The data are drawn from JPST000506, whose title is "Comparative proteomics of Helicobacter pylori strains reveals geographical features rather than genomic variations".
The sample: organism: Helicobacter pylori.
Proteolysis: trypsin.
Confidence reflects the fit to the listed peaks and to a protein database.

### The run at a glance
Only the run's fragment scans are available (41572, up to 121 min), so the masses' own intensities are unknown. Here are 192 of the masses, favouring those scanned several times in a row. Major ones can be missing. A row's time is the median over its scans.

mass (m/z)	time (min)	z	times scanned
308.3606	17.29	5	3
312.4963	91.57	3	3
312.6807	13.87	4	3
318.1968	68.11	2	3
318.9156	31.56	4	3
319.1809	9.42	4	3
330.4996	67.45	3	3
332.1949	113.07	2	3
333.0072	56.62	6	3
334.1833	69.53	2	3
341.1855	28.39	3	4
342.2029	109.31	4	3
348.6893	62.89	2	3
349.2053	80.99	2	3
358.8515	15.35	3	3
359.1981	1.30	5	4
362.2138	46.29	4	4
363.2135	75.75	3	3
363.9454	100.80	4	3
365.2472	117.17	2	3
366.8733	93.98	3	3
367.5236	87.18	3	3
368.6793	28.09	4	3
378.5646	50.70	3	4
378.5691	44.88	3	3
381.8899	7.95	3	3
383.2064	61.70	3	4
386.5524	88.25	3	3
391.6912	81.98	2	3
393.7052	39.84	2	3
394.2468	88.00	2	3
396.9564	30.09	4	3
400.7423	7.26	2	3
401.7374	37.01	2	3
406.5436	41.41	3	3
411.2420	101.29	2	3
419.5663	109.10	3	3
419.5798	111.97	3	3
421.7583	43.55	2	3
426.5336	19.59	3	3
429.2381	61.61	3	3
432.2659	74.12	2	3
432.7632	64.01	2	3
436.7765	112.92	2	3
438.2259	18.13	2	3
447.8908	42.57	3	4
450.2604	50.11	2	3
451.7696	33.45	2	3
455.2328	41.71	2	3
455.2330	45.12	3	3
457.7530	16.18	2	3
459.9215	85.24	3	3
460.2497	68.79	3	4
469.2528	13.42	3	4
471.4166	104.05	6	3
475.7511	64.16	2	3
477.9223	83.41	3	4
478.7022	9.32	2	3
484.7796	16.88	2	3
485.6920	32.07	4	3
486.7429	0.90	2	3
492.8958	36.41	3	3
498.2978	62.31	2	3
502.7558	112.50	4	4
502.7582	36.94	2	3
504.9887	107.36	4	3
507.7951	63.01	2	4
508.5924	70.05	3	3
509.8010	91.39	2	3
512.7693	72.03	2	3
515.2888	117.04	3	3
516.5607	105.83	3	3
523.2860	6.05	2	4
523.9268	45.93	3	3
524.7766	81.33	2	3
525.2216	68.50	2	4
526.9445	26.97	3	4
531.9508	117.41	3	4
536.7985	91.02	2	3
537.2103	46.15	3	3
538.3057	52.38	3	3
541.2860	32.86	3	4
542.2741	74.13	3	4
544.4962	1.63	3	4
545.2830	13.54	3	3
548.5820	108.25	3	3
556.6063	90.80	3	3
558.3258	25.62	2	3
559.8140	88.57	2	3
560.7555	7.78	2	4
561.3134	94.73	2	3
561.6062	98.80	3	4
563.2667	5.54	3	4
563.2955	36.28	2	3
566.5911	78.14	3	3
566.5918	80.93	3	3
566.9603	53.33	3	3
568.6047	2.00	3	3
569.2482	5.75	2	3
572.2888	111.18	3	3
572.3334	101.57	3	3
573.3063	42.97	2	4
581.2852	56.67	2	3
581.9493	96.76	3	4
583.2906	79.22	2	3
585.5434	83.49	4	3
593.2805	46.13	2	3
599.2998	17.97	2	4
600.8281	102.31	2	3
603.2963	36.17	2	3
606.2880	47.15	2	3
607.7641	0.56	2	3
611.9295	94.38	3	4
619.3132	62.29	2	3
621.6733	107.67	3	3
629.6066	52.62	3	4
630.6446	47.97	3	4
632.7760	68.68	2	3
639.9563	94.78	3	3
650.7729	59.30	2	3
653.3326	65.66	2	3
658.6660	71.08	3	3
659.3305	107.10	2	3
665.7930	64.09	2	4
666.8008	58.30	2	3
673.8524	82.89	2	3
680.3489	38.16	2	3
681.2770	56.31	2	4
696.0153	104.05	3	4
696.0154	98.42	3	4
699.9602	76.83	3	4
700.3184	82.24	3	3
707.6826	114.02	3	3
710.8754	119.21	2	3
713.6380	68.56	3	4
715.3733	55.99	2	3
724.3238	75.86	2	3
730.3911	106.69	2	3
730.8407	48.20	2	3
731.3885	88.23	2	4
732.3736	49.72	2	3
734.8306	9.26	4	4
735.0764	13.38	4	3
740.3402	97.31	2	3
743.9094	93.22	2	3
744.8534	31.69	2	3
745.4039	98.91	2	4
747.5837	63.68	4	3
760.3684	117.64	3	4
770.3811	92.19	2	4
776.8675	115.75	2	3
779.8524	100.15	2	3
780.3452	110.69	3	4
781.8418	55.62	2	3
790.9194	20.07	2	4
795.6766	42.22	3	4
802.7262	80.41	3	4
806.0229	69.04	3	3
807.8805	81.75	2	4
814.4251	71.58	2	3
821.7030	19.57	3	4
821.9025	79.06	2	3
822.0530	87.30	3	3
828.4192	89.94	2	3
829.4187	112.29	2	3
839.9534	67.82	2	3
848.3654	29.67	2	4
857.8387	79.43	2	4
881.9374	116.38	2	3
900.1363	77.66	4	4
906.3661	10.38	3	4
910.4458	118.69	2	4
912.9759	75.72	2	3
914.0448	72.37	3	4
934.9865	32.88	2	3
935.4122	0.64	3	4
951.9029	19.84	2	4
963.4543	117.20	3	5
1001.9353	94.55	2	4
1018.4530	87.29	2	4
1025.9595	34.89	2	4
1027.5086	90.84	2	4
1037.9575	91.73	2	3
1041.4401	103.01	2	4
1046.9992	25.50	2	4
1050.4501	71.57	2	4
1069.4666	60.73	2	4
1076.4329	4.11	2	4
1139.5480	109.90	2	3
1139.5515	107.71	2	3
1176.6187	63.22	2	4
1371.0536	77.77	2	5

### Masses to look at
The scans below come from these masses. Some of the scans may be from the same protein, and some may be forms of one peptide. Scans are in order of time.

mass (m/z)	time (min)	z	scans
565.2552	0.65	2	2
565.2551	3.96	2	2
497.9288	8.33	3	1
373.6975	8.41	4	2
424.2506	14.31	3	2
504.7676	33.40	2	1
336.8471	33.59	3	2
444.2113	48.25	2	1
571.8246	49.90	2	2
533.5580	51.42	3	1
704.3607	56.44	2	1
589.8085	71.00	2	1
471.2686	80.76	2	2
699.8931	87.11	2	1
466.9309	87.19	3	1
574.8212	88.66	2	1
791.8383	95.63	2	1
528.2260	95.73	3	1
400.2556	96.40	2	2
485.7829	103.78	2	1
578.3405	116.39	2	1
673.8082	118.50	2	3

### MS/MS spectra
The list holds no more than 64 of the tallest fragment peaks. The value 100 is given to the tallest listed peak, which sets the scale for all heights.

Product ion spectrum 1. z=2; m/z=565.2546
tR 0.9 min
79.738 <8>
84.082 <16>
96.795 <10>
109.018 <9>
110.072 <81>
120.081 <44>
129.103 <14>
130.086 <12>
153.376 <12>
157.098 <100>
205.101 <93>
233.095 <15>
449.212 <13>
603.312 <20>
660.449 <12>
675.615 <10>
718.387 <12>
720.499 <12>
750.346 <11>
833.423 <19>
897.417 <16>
Identified fragments: {"603.312": "y(5)", "750.346": "y(6) +M(ox)", "897.417": "y(7) +F", "449.212": "y(7)²⁺", "233.095": "b(2) +TM", "129.103": "y(1)-H2O", "130.086": "y(1)-NH3", "833.423": "y(7)-CH4SO", "205.101": "a(2)", "84.082": "immonium K-NH3", "120.081": "immonium F"}
Assignment: TMFM(ox)QEAQK
Posterior probability: 90%

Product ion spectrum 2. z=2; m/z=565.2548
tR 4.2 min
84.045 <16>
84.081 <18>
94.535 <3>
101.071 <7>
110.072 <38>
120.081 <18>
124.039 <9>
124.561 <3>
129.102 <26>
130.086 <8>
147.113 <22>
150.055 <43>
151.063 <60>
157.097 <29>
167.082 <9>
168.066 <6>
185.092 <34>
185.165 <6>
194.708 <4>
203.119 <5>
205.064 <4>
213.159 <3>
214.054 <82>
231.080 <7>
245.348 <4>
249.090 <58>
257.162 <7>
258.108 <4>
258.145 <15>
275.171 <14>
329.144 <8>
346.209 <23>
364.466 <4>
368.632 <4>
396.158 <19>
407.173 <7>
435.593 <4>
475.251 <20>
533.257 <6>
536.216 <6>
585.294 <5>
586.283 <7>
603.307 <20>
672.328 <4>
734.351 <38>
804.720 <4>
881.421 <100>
Identified fragments: {"147.113": "y(1) +K", "275.171": "y(2) +Q", "346.209": "y(3) +A", "475.251": "y(4) +E", "603.307": "y(5) +Q", "734.351": "y(6) +M", "881.421": "y(7) +F", "249.090": "b(2) +TM(ox)", "396.158": "b(3) +F", "129.102": "y(1)-H2O", "130.086": "y(1)-NH3", "257.162": "y(2)-H2O", "258.145": "y(2)-NH3", "585.294": "y(5)-H2O", "586.283": "y(5)-NH3", "185.092": "b(2)-CH4SO", "231.080": "b(2)-H2O", "533.257": "parent-CH4SO²⁺", "258.108": "internal QE", "329.144": "internal QEA", "407.173": "internal FMQ", "536.216": "internal FMQE", "84.045": "immonium E-H2O", "84.081": "immonium K-NH3", "101.071": "immonium Q", "120.081": "immonium F"}
Assignment: TM(ox)FMQEAQK
Posterior probability: 99%

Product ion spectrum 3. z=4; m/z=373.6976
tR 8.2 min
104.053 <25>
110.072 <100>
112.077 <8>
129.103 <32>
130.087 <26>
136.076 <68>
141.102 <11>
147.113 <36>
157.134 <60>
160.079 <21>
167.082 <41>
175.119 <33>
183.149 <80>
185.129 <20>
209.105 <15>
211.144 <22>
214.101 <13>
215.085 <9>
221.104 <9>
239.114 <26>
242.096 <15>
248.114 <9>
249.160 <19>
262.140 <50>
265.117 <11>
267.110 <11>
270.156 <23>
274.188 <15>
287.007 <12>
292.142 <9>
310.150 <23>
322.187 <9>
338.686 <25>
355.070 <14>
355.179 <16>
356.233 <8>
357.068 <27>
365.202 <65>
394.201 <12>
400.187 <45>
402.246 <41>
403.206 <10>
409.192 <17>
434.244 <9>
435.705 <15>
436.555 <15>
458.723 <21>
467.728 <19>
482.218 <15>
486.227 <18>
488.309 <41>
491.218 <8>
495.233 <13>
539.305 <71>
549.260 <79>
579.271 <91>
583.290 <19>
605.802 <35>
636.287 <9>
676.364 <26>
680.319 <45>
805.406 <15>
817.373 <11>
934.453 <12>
Identified fragments: {"175.119": "y(1) +R", "274.188": "y(2) +V", "402.246": "y(3) +Q", "539.305": "y(4) +H", "270.156": "y(4)²⁺", "676.364": "y(5) +H", "338.686": "y(5)²⁺", "805.406": "y(6) +E", "403.206": "y(6)²⁺", "934.453": "y(7) +E", "467.728": "y(7)²⁺", "549.260": "y(8)²⁺ +Y", "605.802": "y(9)²⁺ +L", "436.555": "y(10)³⁺ +P", "185.129": "b(2) +IA", "394.201": "y(6)-H2O²⁺", "458.723": "y(7)-H2O²⁺", "157.134": "a(2)", "183.149": "internal PL-CO", "211.144": "internal PL", "239.114": "internal EH-CO", "267.110": "internal EH", "110.072": "immonium H", "136.076": "immonium Y"}
Assignment: IAPLYEEHHQVR
Posterior probability: 55%
Next best: IAPIYEEHHQVR (40%)
Another precursor seems to contribute: MTAHTPC(cam)FR [z=3] - y(2) 322.187, y(3) 482.218, y(4) 579.271, y(5) 680.319, y(6) 817.373

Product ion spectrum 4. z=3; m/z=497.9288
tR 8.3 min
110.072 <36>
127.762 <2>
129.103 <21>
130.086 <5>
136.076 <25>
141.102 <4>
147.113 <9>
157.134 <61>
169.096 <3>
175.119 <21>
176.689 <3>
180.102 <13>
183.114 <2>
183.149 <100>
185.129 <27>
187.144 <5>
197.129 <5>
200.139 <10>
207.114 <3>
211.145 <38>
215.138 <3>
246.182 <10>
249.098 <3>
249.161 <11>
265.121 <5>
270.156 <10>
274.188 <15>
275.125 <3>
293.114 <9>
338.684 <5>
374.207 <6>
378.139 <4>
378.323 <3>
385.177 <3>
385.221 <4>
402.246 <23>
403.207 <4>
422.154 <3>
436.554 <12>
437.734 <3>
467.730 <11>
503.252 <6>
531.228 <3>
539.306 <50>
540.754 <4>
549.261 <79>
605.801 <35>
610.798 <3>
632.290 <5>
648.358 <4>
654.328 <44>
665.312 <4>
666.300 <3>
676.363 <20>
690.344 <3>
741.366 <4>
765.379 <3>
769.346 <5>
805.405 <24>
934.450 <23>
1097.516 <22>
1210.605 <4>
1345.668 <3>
Identified fragments: {"175.119": "y(1) +R", "274.188": "y(2) +V", "402.246": "y(3) +Q", "539.306": "y(4) +H", "270.156": "y(4)²⁺", "676.363": "y(5) +H", "338.684": "y(5)²⁺", "805.405": "y(6) +E", "403.207": "y(6)²⁺", "934.450": "y(7) +E", "467.730": "y(7)²⁺", "1097.516": "y(8) +Y", "549.261": "y(8)²⁺", "1210.605": "y(9) +L", "605.801": "y(9)²⁺", "654.328": "y(10)²⁺ +P", "436.554": "y(10)³⁺", "185.129": "b(2) +IA", "385.221": "y(3)-NH3", "157.134": "a(2)", "141.102": "internal AP-CO", "169.096": "internal AP", "183.149": "internal PL-CO", "211.145": "internal PL", "265.121": "internal YE-CO", "275.125": "internal HH", "293.114": "internal YE", "374.207": "internal PLY", "422.154": "internal YEE", "503.252": "internal PLYE", "632.290": "internal PLYEE", "110.072": "immonium H", "136.076": "immonium Y"}
Assignment: IAPLYEEHHQVR
Posterior probability: 55%
Next best: IAPIYEEHHQVR (40%)

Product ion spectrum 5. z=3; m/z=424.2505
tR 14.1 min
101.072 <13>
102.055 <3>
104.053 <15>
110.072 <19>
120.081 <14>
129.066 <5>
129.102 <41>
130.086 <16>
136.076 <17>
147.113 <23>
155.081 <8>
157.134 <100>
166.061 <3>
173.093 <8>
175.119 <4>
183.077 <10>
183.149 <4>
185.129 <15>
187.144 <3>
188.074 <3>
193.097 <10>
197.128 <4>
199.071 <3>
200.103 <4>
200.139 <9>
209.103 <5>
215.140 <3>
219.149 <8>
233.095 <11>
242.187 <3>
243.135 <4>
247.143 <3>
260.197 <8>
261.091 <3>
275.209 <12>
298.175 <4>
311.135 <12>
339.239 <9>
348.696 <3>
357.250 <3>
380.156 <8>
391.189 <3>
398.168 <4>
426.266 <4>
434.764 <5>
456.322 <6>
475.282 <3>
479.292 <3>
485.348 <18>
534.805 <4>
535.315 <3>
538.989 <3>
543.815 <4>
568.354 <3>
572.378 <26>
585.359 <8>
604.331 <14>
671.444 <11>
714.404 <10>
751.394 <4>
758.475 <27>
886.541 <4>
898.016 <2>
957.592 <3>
Identified fragments: {"147.113": "y(1) +K", "275.209": "y(2) +K", "485.348": "y(4) +PL", "572.378": "y(5) +S", "671.444": "y(6) +V", "758.475": "y(7) +S", "886.541": "y(8) +Q", "957.592": "y(9) +A", "479.292": "y(9)²⁺", "543.815": "y(10)²⁺ +E", "185.129": "b(2) +AI", "129.102": "y(1)-H2O", "130.086": "y(1)-NH3", "434.764": "y(8)-H2O²⁺", "534.805": "y(10)-H2O²⁺", "157.134": "a(2)", "200.103": "internal AQ", "215.140": "internal IE-CO", "242.187": "internal LK", "243.135": "internal IE", "298.175": "internal SPL", "339.239": "internal PLK", "101.072": "immonium Q", "102.055": "immonium E"}
Assignment: AIEAQSVSPLKK
Posterior probability: 99%

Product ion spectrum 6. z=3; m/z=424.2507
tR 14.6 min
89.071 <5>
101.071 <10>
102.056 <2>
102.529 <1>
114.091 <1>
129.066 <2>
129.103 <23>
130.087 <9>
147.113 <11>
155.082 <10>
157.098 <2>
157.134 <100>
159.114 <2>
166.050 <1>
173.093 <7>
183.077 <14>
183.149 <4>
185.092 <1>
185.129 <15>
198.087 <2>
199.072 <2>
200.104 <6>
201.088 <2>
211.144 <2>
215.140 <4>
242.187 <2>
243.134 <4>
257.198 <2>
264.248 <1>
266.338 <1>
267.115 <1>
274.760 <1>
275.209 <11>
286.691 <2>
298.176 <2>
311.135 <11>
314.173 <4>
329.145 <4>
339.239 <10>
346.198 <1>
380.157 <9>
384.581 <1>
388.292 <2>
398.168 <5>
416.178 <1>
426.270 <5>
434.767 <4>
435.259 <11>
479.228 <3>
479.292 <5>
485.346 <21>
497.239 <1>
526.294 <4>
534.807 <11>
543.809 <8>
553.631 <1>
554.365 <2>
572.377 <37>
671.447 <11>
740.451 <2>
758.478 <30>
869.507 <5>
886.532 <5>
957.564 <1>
The same precursor as scan 5. The peaks in common include that scan's y(2), y(4), y(5), y(6), y(7), y(8), y(9)²⁺ and y(10)²⁺.
Identified fragments: {"147.113": "y(1) +K", "275.209": "y(2) +K", "388.292": "y(3) +L", "485.346": "y(4) +P", "572.377": "y(5) +S", "286.691": "y(5)²⁺", "671.447": "y(6) +V", "758.478": "y(7) +S", "886.532": "y(8) +Q", "957.564": "y(9) +A", "479.292": "y(9)²⁺", "543.809": "y(10)²⁺ +E", "185.129": "b(2) +AI", "314.173": "b(3) +E", "129.103": "y(1)-H2O", "130.087": "y(1)-NH3", "257.198": "y(2)-H2O", "554.365": "y(5)-H2O", "869.507": "y(8)-NH3", "434.767": "y(8)-H2O²⁺", "435.259": "y(8)-NH3²⁺", "534.807": "y(10)-H2O²⁺", "157.134": "a(2)", "157.098": "internal SP-CO", "173.093": "internal EA-CO", "183.077": "internal EA-H2O", "183.149": "internal PL-CO", "185.092": "internal SP", "200.104": "internal AQ", "201.088": "internal EA", "211.144": "internal PL", "215.140": "internal IE-CO", "242.187": "internal LK", "243.134": "internal IE", "298.176": "internal SPL", "311.135": "internal EAQ-H2O", "329.145": "internal EAQ", "339.239": "internal PLK", "416.178": "internal EAQS", "426.270": "internal SPLK", "101.071": "immonium Q", "102.056": "immonium E"}
Assignment: AIEAQSVSPLKK
Posterior probability: 99%

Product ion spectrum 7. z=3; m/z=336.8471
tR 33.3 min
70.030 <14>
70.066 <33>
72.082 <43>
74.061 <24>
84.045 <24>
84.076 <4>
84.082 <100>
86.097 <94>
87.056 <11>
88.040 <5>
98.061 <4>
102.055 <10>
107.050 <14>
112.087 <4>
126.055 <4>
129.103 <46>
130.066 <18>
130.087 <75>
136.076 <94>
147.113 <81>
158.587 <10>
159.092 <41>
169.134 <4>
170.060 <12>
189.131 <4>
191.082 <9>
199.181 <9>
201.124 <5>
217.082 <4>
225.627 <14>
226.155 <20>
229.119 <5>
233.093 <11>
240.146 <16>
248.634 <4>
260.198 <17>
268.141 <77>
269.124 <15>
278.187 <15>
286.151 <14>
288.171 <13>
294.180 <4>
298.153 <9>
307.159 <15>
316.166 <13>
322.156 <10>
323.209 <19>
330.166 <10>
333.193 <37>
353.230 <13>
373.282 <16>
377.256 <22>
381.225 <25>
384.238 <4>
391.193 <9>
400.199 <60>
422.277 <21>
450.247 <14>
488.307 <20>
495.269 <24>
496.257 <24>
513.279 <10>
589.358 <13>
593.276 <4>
Identified fragments: {"147.113": "y(1) +K", "74.061": "y(1)²⁺", "333.193": "y(2) +W", "496.257": "y(3) +Y", "248.634": "y(3)²⁺", "286.151": "b(2) +ER", "513.279": "b(4) +LN", "129.103": "y(1)-H2O", "130.087": "y(1)-NH3", "316.166": "y(2)-NH3", "158.587": "y(2)-NH3²⁺", "593.276": "y(4)-NH3", "268.141": "b(2)-H2O", "269.124": "b(2)-NH3", "381.225": "b(3)-H2O", "495.269": "b(4)-H2O", "330.166": "b(5)-NH3²⁺", "102.055": "a(1)", "384.238": "internal RLN", "84.045": "immonium E-H2O", "84.082": "immonium K-NH3", "86.097": "immonium L/I", "87.056": "immonium N", "112.087": "immonium R-NH3", "136.076": "immonium Y", "159.092": "immonium W"}
Assignment: ERLNYWK
Posterior probability: 90%
Another precursor seems to contribute: KPPVTDLIK [z=3] - b(2) 226.155, y(2) 260.198, b(3) 323.209, y(3) 373.282, b(4) 422.277, y(4) 488.307, y(5) 589.358

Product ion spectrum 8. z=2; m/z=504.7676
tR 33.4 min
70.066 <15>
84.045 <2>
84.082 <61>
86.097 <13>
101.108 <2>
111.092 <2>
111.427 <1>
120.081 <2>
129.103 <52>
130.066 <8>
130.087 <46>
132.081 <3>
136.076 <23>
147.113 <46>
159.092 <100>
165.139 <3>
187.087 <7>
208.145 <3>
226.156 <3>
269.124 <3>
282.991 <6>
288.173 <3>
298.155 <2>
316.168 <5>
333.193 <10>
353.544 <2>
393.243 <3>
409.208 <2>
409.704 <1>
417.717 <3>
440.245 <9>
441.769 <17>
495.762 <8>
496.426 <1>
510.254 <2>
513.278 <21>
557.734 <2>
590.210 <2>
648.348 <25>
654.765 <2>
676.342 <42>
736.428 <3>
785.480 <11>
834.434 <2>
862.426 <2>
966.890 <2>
Same neutral mass as scan 7, in a different charge state and at about the same time. Recurring here: that scan's b(4), y(1) and y(2).
Identified fragments: {"147.113": "y(1) +K", "333.193": "y(2) +W", "440.245": "y(6)²⁺", "513.278": "b(4)", "676.342": "b(5) +Y", "862.426": "b(6) +W", "129.103": "y(1)-H2O", "130.087": "y(1)-NH3", "316.168": "y(2)-NH3", "269.124": "b(2)-NH3", "648.348": "a(5)", "495.762": "parent-H2O²⁺", "84.045": "immonium E-H2O", "84.082": "immonium K-NH3", "86.097": "immonium L/I", "101.108": "immonium K", "136.076": "immonium Y", "159.092": "immonium W"}
Assignment: ERLNYWK
Posterior probability: 90%

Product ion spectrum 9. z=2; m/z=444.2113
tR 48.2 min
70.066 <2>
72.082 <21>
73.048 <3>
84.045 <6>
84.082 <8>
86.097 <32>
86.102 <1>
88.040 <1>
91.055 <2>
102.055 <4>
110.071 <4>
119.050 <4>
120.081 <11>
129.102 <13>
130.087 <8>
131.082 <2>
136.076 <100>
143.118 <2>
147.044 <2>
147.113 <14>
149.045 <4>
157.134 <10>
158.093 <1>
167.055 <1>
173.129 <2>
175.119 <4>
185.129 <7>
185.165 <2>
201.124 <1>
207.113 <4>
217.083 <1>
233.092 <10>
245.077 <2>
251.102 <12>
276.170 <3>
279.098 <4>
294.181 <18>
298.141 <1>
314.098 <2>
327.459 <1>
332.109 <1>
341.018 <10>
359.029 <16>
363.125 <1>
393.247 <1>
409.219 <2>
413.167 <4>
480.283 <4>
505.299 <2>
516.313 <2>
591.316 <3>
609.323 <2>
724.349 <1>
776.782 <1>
Identified fragments: {"147.113": "y(1) +K", "294.181": "y(2) +F", "393.247": "y(3) +V", "480.283": "y(4) +S", "609.323": "y(5) +E", "724.349": "y(6) +D", "279.098": "b(2) +YD", "129.102": "y(1)-H2O", "130.087": "y(1)-NH3", "276.170": "y(2)-H2O", "591.316": "y(5)-H2O", "251.102": "a(2)", "217.083": "internal ES", "245.077": "internal DE", "314.098": "internal DES-H2O", "332.109": "internal DES", "72.082": "immonium V", "84.045": "immonium E-H2O", "84.082": "immonium K-NH3", "88.040": "immonium D", "102.055": "immonium E", "120.081": "immonium F", "136.076": "immonium Y"}
Assignment: YDESVFK
Posterior probability: 99%

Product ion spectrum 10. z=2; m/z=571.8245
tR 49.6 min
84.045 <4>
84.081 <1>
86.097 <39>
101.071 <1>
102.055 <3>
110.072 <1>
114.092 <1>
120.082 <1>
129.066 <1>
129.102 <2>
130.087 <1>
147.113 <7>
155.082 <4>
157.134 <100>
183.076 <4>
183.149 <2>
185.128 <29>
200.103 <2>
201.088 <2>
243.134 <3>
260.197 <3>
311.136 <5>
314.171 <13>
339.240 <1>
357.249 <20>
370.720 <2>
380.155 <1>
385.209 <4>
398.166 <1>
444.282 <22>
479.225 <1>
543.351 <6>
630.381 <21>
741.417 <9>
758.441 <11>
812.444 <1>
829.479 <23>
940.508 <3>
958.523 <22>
Relative to scan 5, this peptide measures about 128.10 Da lighter. Shared peaks include scan 5's b(2) and y(1). Moved by the same mass: scan 5's y(4) to 357.249 (y(3) here), y(5) to 444.282 (y(4) here), y(6) to 543.351 (y(5) here), y(7) to 630.381 (y(6) here), y(8) to 758.441 (y(7) here).
Identified fragments: {"147.113": "y(1) +K", "260.197": "y(2) +L", "357.249": "y(3) +P", "444.282": "y(4) +S", "543.351": "y(5) +V", "630.381": "y(6) +S", "758.441": "y(7) +Q", "829.479": "y(8) +A", "958.523": "y(9) +E", "185.128": "b(2) +AI", "314.171": "b(3) +E", "385.209": "b(4) +A", "129.102": "y(1)-H2O", "130.087": "y(1)-NH3", "339.240": "y(3)-H2O", "741.417": "y(7)-NH3", "370.720": "y(7)-H2O²⁺", "812.444": "y(8)-NH3", "940.508": "y(9)-H2O", "157.134": "a(2)", "183.076": "internal EA-H2O", "200.103": "internal AQ", "201.088": "internal EA", "243.134": "internal IE", "84.045": "immonium E-H2O", "84.081": "immonium K-NH3", "86.097": "immonium L/I", "101.071": "immonium Q", "102.055": "immonium E"}
Assignment: AIEAQSVSPLK
Posterior probability: 99%

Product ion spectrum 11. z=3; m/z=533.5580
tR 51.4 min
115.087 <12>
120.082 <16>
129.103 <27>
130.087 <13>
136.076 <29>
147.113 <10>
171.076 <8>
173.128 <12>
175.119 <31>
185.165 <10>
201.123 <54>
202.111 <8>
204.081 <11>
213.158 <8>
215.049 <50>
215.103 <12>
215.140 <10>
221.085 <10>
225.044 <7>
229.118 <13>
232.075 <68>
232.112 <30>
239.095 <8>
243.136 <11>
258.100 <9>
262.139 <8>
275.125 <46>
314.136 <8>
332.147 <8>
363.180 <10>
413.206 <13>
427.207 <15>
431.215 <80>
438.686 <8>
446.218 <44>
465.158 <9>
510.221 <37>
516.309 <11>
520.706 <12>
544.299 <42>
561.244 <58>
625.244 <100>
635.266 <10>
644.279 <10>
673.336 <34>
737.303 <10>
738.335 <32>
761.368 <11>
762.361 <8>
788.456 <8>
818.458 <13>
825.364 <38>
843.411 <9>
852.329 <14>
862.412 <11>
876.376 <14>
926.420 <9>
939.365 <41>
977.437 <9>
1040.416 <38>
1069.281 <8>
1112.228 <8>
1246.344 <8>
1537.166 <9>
Identified fragments: {"175.119": "y(1) +R", "427.207": "y(3) +HD", "737.303": "y(5) +YM(ox)", "852.329": "y(6) +D", "939.365": "y(7) +S", "1040.416": "y(8) +T", "520.706": "y(8)²⁺", "232.075": "b(2) +AC(cam)", "204.081": "a(2)", "136.076": "immonium Y"}
Assignment: AC(cam)VDLTSDYM(ox)HDR
Posterior probability: 99%
Another precursor seems to contribute: HHGVIETSLDM(ox)GMR [z=3] - b(2) 275.125, b(3) 332.147, y(3) 363.180, b(4) 431.215, y(4) 510.221, b(5) 544.299, y(5) 625.244, y(7) 825.364

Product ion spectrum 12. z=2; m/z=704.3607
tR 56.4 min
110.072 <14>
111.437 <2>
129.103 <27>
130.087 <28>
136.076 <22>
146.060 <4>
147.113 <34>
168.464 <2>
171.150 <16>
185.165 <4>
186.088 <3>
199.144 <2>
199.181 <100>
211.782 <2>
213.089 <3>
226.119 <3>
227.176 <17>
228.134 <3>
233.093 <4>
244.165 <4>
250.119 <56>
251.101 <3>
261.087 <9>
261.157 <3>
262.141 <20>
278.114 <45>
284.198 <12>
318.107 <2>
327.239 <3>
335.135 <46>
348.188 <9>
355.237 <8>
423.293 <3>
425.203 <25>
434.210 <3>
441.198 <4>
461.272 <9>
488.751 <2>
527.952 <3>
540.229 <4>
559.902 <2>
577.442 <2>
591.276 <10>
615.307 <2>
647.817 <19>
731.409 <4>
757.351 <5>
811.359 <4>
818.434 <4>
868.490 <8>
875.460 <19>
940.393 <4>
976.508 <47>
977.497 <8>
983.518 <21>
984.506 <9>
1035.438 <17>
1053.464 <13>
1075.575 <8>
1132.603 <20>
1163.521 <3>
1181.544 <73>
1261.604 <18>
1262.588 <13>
Identified fragments: {"147.113": "y(1) +K", "262.141": "y(2) +D", "425.203": "y(3) +Y", "540.229": "y(4) +D", "811.359": "y(6) +RD", "940.393": "y(7) +E", "1181.544": "y(10) +GAL", "591.276": "y(10)²⁺", "647.817": "y(11)²⁺ +I", "227.176": "b(2) +II", "284.198": "b(3) +G", "355.237": "b(4) +A", "868.490": "b(8)", "983.518": "b(9) +D", "1261.604": "b(11) +YD", "129.103": "y(1)-H2O", "130.087": "y(1)-NH3", "199.181": "a(2)", "327.239": "a(4)", "136.076": "immonium Y"}
Assignment: IIGALERDDYDK
Posterior probability: 99%
Another precursor seems to contribute: NYGVTGSGNVLSNK [z=2] - y(2) 261.157, b(2) 278.114, b(3) 335.135, y(3) 348.188, y(4) 461.272, y(7) 731.409, y(8) 818.434, y(9) 875.460, y(10) 976.508, y(11) 1075.575, y(12) 1132.603

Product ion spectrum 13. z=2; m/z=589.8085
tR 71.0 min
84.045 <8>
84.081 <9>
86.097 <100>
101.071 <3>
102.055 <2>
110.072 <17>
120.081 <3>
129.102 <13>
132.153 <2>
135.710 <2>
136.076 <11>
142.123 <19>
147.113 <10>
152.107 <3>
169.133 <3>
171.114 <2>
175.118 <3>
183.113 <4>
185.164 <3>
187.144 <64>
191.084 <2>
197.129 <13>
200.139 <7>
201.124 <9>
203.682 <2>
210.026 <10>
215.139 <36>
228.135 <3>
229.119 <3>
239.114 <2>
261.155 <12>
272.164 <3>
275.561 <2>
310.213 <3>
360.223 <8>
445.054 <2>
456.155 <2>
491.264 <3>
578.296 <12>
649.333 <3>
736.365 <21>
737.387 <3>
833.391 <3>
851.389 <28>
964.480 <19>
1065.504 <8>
Identified fragments: {"147.113": "y(1) +K", "261.155": "y(2) +N", "360.223": "y(3) +V", "491.264": "y(4) +M", "578.296": "y(5) +S", "649.333": "y(6) +A", "736.365": "y(7) +S", "851.389": "y(8) +D", "964.480": "y(9) +I", "215.139": "b(2) +IT", "129.102": "y(1)-H2O", "197.129": "b(2)-H2O", "310.213": "b(3)-H2O", "187.144": "a(2)", "201.124": "internal ID-CO", "229.119": "internal ID", "84.081": "immonium K-NH3", "86.097": "immonium L/I"}
Assignment: ITIDSASMVNK
Posterior probability: 99%

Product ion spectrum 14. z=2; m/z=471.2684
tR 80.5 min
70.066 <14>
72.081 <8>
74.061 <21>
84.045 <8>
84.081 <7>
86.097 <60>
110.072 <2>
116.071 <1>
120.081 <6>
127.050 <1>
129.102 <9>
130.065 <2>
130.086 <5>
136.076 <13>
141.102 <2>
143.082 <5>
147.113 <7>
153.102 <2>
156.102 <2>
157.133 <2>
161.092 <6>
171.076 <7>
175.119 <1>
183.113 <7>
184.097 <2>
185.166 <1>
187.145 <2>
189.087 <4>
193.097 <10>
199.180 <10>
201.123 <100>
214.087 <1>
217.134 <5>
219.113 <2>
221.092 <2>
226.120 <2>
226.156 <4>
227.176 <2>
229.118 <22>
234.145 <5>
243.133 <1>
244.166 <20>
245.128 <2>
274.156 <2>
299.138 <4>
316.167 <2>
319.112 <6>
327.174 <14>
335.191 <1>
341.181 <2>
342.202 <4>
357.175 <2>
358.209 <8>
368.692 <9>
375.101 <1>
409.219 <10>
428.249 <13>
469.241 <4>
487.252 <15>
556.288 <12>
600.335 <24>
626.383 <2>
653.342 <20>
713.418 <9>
Identified fragments: {"147.113": "y(1) +K", "244.166": "y(2) +P", "358.209": "y(3) +N", "487.252": "y(4) +E", "600.335": "y(5) +L", "713.418": "y(6) +L", "229.118": "b(2) +DL", "342.202": "b(3) +L", "129.102": "y(1)-H2O", "130.086": "y(1)-NH3", "226.156": "y(2)-H2O", "341.181": "y(3)-NH3", "469.241": "y(4)-H2O", "201.123": "a(2)", "199.180": "internal LL-CO", "227.176": "internal LL", "243.133": "internal LE", "357.175": "internal LEN", "70.066": "immonium P", "84.045": "immonium E-H2O", "84.081": "immonium K-NH3", "86.097": "immonium L/I"}
Assignment: DLLLENPK
Posterior probability: 99%

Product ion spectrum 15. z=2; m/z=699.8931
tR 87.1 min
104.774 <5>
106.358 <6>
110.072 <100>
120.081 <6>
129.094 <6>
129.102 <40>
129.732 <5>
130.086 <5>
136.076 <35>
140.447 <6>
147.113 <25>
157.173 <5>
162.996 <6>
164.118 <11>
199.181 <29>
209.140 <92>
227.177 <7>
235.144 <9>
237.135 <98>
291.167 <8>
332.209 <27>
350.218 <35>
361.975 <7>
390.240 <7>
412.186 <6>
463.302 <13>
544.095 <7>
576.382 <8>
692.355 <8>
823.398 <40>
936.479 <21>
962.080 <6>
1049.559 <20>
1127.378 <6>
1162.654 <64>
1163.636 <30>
Identified fragments: {"147.113": "y(1) +K", "291.167": "y(3) +GS", "390.240": "y(4) +V", "692.355": "y(7) +TSN", "823.398": "y(8) +M", "936.479": "y(9) +I", "1049.559": "y(10) +L", "1162.654": "y(11) +I", "237.135": "b(2) +HV", "350.218": "b(3) +I", "463.302": "b(4) +L", "576.382": "b(5) +I", "129.102": "y(1)-H2O", "130.086": "y(1)-NH3", "332.209": "b(3)-H2O", "209.140": "a(2)", "199.181": "internal IL-CO", "227.177": "internal IL", "110.072": "immonium H"}
Assignment: HVILIMTSNVGSK
Posterior probability: 99%

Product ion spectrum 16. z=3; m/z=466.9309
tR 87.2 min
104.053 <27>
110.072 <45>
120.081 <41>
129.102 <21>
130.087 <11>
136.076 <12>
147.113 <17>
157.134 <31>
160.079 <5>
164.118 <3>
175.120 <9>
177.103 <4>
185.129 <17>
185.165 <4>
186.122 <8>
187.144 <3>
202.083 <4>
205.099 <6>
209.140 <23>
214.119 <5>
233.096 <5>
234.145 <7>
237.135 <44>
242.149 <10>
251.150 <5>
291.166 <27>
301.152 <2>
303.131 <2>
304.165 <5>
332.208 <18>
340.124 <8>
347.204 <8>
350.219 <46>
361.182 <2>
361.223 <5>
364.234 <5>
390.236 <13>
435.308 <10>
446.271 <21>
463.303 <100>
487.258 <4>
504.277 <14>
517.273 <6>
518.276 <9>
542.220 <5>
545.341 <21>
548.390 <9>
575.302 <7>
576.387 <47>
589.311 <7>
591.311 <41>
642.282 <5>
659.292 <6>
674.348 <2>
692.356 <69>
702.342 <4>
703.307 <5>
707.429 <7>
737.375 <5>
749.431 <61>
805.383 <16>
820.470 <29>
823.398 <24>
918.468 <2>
The same neutral mass as scan 15, in a different charge state and at about the same time. The peaks in common include that scan's b(3), b(4), b(5), y(1), y(3), y(4), y(7) and y(8).
Identified fragments: {"147.113": "y(1) +K", "234.145": "y(2) +S", "291.166": "y(3) +G", "390.236": "y(4) +V", "504.277": "y(5) +N", "591.311": "y(6) +S", "692.356": "y(7) +T", "823.398": "y(8) +M", "237.135": "b(2) +HV", "350.219": "b(3) +I", "463.303": "b(4) +L", "576.387": "b(5) +I", "707.429": "b(6) +M", "129.102": "y(1)-H2O", "130.087": "y(1)-NH3", "674.348": "y(7)-H2O", "805.383": "y(8)-H2O", "918.468": "y(9)-H2O", "332.208": "b(3)-H2O", "209.140": "a(2)", "435.308": "a(4)", "548.390": "a(5)", "186.122": "internal NV-CO", "202.083": "internal SN", "205.099": "internal MT-CO", "214.119": "internal NV", "233.096": "internal MT", "301.152": "internal SNV", "303.131": "internal TSN", "104.053": "immonium M", "110.072": "immonium H"}
Assignment: HVILIMTSNVGSK
Posterior probability: 99%
Another precursor seems to contribute: IAGFVVATR [z=2] - y(1) 175.120, b(2) 185.129, b(3) 242.149, y(3) 347.204, y(4) 446.271, y(5) 545.341, y(7) 749.431, y(8) 820.470

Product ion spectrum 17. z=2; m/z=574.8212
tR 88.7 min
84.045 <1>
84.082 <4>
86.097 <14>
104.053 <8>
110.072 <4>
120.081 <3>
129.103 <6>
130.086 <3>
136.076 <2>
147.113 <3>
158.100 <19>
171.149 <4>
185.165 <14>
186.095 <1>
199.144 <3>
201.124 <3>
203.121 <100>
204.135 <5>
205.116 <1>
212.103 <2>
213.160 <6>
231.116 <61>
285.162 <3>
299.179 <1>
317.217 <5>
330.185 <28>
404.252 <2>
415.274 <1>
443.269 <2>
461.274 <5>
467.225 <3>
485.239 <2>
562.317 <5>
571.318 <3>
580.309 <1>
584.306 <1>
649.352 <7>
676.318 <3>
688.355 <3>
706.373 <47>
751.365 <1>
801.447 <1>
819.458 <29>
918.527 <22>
Identified fragments: {"147.113": "y(1) +K", "204.135": "y(2) +G", "317.217": "y(3) +I", "404.252": "y(4) +S", "461.274": "y(5) +G", "562.317": "y(6) +T", "649.352": "y(7) +S", "706.373": "y(8) +G", "819.458": "y(9) +L", "918.527": "y(10) +V", "231.116": "b(2) +MV", "330.185": "b(3) +V", "443.269": "b(4) +L", "129.103": "y(1)-H2O", "130.086": "y(1)-NH3", "801.447": "y(9)-H2O", "203.121": "a(2)", "415.274": "a(4)", "171.149": "internal VV-CO", "185.165": "internal VL-CO", "199.144": "internal VV", "201.124": "internal SI", "213.160": "internal VL", "84.082": "immonium K-NH3", "86.097": "immonium L/I", "104.053": "immonium M"}
Assignment: MVVLGSTGSIGK
Posterior probability: 99%

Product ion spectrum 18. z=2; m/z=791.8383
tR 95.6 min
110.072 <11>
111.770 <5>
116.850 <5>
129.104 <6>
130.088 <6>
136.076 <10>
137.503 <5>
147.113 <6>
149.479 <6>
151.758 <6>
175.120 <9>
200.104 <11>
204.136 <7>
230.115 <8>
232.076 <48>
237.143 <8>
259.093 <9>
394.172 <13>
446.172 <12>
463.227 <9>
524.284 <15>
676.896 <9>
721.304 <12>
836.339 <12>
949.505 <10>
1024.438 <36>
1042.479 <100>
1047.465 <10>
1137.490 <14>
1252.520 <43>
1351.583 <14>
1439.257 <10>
Against scan 11, this peptide measures about 15.99 Da lighter. Recurring here: scan 11's b(2) and y(1). Shifted by that mass: scan 11's y(5) to 721.304, y(6) to 836.339.
Identified fragments: {"175.120": "y(1) +R", "721.304": "y(5)", "836.339": "y(6) +D", "1137.490": "y(9) +LTS", "1252.520": "y(10) +D", "1351.583": "y(11) +V", "232.076": "b(2) +AC(cam)", "446.172": "b(4) +VD", "110.072": "immonium H", "136.076": "immonium Y"}
Assignment: AC(cam)VDLTSDYMHDR
Posterior probability: 99%

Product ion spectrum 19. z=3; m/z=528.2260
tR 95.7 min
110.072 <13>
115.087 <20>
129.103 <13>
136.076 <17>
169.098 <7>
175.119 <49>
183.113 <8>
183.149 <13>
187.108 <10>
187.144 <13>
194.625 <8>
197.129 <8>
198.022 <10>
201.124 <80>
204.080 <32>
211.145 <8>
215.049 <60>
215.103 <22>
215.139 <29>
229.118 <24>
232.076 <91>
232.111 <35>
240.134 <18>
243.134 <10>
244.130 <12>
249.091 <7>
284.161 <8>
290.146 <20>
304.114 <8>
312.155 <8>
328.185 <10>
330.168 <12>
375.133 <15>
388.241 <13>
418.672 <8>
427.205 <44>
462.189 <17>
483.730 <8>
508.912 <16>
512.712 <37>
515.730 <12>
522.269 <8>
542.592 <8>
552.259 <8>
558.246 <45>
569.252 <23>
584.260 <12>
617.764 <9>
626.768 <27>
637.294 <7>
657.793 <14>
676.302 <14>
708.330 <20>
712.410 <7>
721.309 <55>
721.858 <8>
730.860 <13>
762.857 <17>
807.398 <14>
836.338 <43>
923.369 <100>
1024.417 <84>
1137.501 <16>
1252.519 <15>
The same neutral mass as scan 18, at another charge and at about the same time. Recurring here: that scan's b(2), y(1), y(5), y(6), y(9) and y(10).
Identified fragments: {"175.119": "y(1) +R", "290.146": "y(2) +D", "427.205": "y(3) +H", "558.246": "y(4) +M", "721.309": "y(5) +Y", "836.338": "y(6) +D", "418.672": "y(6)²⁺", "923.369": "y(7) +S", "462.189": "y(7)²⁺", "1024.417": "y(8) +T", "512.712": "y(8)²⁺", "1137.501": "y(9) +L", "569.252": "y(9)²⁺", "1252.519": "y(10) +D", "626.768": "y(10)²⁺", "676.302": "y(11)²⁺ +V", "232.076": "b(2) +AC(cam)", "617.764": "y(10)-H2O²⁺", "204.080": "a(2)", "187.108": "internal VD-CO", "187.144": "internal LT-CO", "197.129": "internal LT-H2O", "201.124": "internal DL-CO", "215.103": "internal VD", "215.139": "internal LT", "229.118": "internal DL", "304.114": "internal TSD", "312.155": "internal DLT-H2O", "328.185": "internal VDL", "330.168": "internal DLT", "375.133": "internal C(cam)VD", "110.072": "immonium H", "136.076": "immonium Y"}
Assignment: AC(cam)VDLTSDYMHDR
Posterior probability: 99%

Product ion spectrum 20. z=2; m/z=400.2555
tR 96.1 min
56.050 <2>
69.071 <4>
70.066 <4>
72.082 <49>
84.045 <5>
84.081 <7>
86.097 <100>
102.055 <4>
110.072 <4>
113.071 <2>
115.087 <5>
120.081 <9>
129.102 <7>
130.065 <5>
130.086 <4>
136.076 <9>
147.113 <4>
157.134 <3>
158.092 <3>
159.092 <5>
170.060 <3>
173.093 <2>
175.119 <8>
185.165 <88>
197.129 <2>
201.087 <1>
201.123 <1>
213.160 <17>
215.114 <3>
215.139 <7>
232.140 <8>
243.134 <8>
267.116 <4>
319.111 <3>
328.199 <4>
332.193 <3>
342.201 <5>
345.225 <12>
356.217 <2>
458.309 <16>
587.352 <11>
Identified fragments: {"175.119": "y(1) +R", "232.140": "y(2) +G", "345.225": "y(3) +L", "458.309": "y(4) +I", "587.352": "y(5) +E", "213.160": "b(2) +VI", "342.201": "b(3) +E", "158.092": "y(1)-NH3", "215.114": "y(2)-NH3", "328.199": "y(3)-NH3", "185.165": "a(2)", "215.139": "internal IE-CO", "243.134": "internal IE", "356.217": "internal IEI", "72.082": "immonium V", "84.045": "immonium E-H2O", "86.097": "immonium L/I", "102.055": "immonium E"}
Assignment: VIEILGR
Posterior probability: 99%

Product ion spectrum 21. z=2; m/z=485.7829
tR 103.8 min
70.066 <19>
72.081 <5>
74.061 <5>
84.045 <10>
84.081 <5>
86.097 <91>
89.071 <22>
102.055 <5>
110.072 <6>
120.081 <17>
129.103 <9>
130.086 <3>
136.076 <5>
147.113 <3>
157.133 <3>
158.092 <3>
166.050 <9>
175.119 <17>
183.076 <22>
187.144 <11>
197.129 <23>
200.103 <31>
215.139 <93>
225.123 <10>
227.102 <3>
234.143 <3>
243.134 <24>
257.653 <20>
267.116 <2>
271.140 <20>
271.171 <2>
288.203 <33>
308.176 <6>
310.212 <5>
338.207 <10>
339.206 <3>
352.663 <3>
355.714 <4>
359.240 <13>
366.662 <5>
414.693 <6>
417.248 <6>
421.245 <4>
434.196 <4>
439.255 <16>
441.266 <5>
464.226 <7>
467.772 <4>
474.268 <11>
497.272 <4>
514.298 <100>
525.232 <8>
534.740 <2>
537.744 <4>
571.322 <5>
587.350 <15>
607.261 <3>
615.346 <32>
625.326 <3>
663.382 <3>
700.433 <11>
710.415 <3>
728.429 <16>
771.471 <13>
Identified fragments: {"175.119": "y(1) +R", "288.203": "y(2) +L", "417.248": "y(3) +E", "514.298": "y(4) +P", "257.653": "y(4)²⁺", "615.346": "y(5) +T", "308.176": "y(5)²⁺", "728.429": "y(6) +L", "243.134": "b(2) +EL", "158.092": "y(1)-NH3", "497.272": "y(4)-NH3", "710.415": "y(6)-H2O", "355.714": "y(6)-H2O²⁺", "225.123": "b(2)-H2O", "338.207": "b(3)-H2O", "439.255": "b(4)-H2O", "102.055": "a(1)", "215.139": "a(2)", "227.102": "internal PE", "70.066": "immonium P", "74.061": "immonium T", "84.045": "immonium E-H2O", "86.097": "immonium L/I"}
Assignment: ELLTPELR
Posterior probability: 99%

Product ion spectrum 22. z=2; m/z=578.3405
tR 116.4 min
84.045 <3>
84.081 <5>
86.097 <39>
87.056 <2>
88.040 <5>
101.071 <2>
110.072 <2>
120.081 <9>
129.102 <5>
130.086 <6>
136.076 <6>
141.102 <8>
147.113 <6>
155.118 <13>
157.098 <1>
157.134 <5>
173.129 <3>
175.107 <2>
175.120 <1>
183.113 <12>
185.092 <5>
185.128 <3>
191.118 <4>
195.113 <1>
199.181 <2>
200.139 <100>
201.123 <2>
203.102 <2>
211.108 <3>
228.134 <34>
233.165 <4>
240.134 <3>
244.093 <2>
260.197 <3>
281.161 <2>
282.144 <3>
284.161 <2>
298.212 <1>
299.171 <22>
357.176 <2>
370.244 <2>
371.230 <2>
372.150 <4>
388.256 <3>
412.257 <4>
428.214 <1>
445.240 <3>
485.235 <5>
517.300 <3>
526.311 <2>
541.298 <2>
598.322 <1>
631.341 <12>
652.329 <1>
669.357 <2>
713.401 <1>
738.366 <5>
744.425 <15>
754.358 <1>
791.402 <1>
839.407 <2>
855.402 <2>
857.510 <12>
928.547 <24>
Identified fragments: {"147.113": "y(1) +K", "260.197": "y(2) +I", "388.256": "y(3) +Q", "517.300": "y(4) +E", "631.341": "y(5) +N", "744.425": "y(6) +I", "857.510": "y(7) +L", "928.547": "y(8) +A", "228.134": "b(2) +NI", "299.171": "b(3) +A", "412.257": "b(4) +L", "129.102": "y(1)-H2O", "130.086": "y(1)-NH3", "370.244": "y(3)-H2O", "371.230": "y(3)-NH3", "211.108": "b(2)-NH3", "281.161": "b(3)-H2O", "282.144": "b(3)-NH3", "87.056": "a(1)", "200.139": "a(2)", "157.134": "internal IA-CO", "185.128": "internal IA", "244.093": "internal NE", "298.212": "internal IAL", "357.176": "internal INE", "372.150": "internal NEQ", "485.235": "internal INEQ", "84.045": "immonium E-H2O", "84.081": "immonium K-NH3", "86.097": "immonium L/I", "101.071": "immonium Q"}
Assignment: NIALINEQIK
Posterior probability: 99%

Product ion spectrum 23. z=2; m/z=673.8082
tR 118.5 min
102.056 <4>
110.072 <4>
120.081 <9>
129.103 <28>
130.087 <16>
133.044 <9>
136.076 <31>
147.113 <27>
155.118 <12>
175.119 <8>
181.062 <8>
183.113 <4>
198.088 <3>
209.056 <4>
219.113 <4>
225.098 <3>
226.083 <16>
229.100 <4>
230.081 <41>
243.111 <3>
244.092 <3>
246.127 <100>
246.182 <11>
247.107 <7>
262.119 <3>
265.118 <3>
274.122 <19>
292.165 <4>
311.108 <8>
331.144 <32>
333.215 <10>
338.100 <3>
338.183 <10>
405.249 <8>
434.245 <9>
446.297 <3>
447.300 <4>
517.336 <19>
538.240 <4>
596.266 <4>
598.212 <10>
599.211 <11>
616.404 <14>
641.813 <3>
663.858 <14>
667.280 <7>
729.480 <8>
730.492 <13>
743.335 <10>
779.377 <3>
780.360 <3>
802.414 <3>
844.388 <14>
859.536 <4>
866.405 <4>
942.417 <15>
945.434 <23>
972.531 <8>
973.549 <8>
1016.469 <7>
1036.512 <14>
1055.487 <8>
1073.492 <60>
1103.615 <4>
Identified fragments: {"175.119": "y(1) +R", "338.183": "y(2) +Y", "596.266": "y(4) +EE", "743.335": "y(5) +F", "844.388": "y(6) +T", "945.434": "y(7) +T", "1016.469": "y(8) +A", "1073.492": "y(9) +G", "274.122": "b(2) +C(cam)L", "331.144": "b(3) +G", "1055.487": "y(9)-H2O", "133.044": "a(1)", "246.127": "a(2)", "102.056": "immonium E", "120.081": "immonium F", "136.076": "immonium Y"}
Assignment: C(cam)LGATTFEEYR
Posterior probability: 99%
Another precursor seems to contribute: QNENELVALSVK [z=2] - y(1) 147.113, b(2) 243.111, y(2) 246.182, y(3) 333.215, y(4) 446.297, y(5) 517.336, y(6) 616.404

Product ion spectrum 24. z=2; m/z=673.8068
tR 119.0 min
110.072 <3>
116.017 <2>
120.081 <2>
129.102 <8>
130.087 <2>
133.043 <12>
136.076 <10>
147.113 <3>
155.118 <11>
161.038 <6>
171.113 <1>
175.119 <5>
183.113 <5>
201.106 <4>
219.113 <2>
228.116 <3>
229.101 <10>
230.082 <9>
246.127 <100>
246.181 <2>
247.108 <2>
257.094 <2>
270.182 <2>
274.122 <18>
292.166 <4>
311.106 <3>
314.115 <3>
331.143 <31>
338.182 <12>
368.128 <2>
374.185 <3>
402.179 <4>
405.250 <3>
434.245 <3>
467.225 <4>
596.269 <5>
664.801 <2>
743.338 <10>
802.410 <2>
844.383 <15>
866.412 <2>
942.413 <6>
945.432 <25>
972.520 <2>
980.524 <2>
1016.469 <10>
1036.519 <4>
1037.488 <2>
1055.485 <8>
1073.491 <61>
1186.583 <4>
The same precursor as scan 23. Shared peaks include that scan's y(1), y(2), y(4), y(5), y(6), y(7), y(8) and y(9).
Identified fragments: {"175.119": "y(1) +R", "338.182": "y(2) +Y", "467.225": "y(3) +E", "596.269": "y(4) +E", "743.338": "y(5) +F", "844.383": "y(6) +T", "945.432": "y(7) +T", "1016.469": "y(8) +A", "1073.491": "y(9) +G", "1186.583": "y(10) +L", "274.122": "b(2) +C(cam)L", "331.143": "b(3) +G", "402.179": "b(4) +A", "1055.485": "y(9)-H2O", "133.043": "a(1)", "246.127": "a(2)", "374.185": "a(4)", "664.801": "parent-H2O²⁺", "171.113": "internal LG", "120.081": "immonium F", "136.076": "immonium Y"}
Assignment: C(cam)LGATTFEEYR
Posterior probability: 99%

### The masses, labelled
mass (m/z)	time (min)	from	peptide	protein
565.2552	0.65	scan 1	TMFM(ox)QEAQK	Uncharacterized protein (A0AAC8N3F4)
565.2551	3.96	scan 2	TM(ox)FMQEAQK	Uncharacterized protein (A0AAC8N3F4)
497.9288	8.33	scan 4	IAPLYEEHHQVR (I or L uncertain)	Chaperone protein ClpB (A0AAW8XIA8)
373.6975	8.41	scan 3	IAPLYEEHHQVR (I or L uncertain)	Chaperone protein ClpB (A0AAW8XIA8)
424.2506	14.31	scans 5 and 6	AIEAQSVSPLKK	Uncharacterized protein (A0AAC8N3F4)
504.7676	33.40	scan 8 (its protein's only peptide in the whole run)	ERLNYWK	rpsP (rests on one peptide)
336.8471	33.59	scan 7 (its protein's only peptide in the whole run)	ERLNYWK	rpsP (rests on one peptide)
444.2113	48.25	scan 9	YDESVFK	Chaperone protein ClpB (A0AAW8XIA8)
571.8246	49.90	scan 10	AIEAQSVSPLK	Uncharacterized protein (A0AAC8N3F4)
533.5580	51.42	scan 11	AC(cam)VDLTSDYM(ox)HDR	a variant or close relative of Chaperone protein ClpB (A0AAW8XIA8)
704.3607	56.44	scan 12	IIGALERDDYDK	Chaperone protein ClpB (A0AAW8XIA8)
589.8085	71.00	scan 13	ITIDSASMVNK	dxr
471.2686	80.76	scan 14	DLLLENPK	dxr
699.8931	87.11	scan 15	HVILIMTSNVGSK	Chaperone protein ClpB (A0AAW8XIA8)
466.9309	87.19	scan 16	HVILIMTSNVGSK	Chaperone protein ClpB (A0AAW8XIA8)
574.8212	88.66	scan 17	MVVLGSTGSIGK	dxr
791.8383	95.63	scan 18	AC(cam)VDLTSDYMHDR	a variant or close relative of Chaperone protein ClpB (A0AAW8XIA8)
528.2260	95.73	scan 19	AC(cam)VDLTSDYMHDR	a variant or close relative of Chaperone protein ClpB (A0AAW8XIA8)
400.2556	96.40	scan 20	VIEILGR	Chaperone protein ClpB (A0AAW8XIA8)
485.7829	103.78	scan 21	ELLTPELR	Chaperone protein ClpB (A0AAW8XIA8)
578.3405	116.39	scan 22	NIALINEQIK	a variant or close relative of dxr
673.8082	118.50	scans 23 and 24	C(cam)LGATTFEEYR	Chaperone protein ClpB (A0AAW8XIA8)

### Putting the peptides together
- Scans 1, 2, 5, 6 and 10: 3 peptides of Uncharacterized protein (C2842_07615, A0AAC8N3F4). These scans cover residues 99-107 and 214-225 of its 225 residues.
- Scans 3, 4, 9, 11, 12, 15, 16, 18, 19, 20, 21, 23 and 24: 8 peptides of Chaperone protein ClpB (RGC53_04475, A0AAW8XIA8) or of its close relatives.
- Scans 13, 14, 17 and 22: 4 peptides of 1-deoxy-D-xylulose 5-phosphate reductoisomerase (dxr, P56139) or of its close relatives.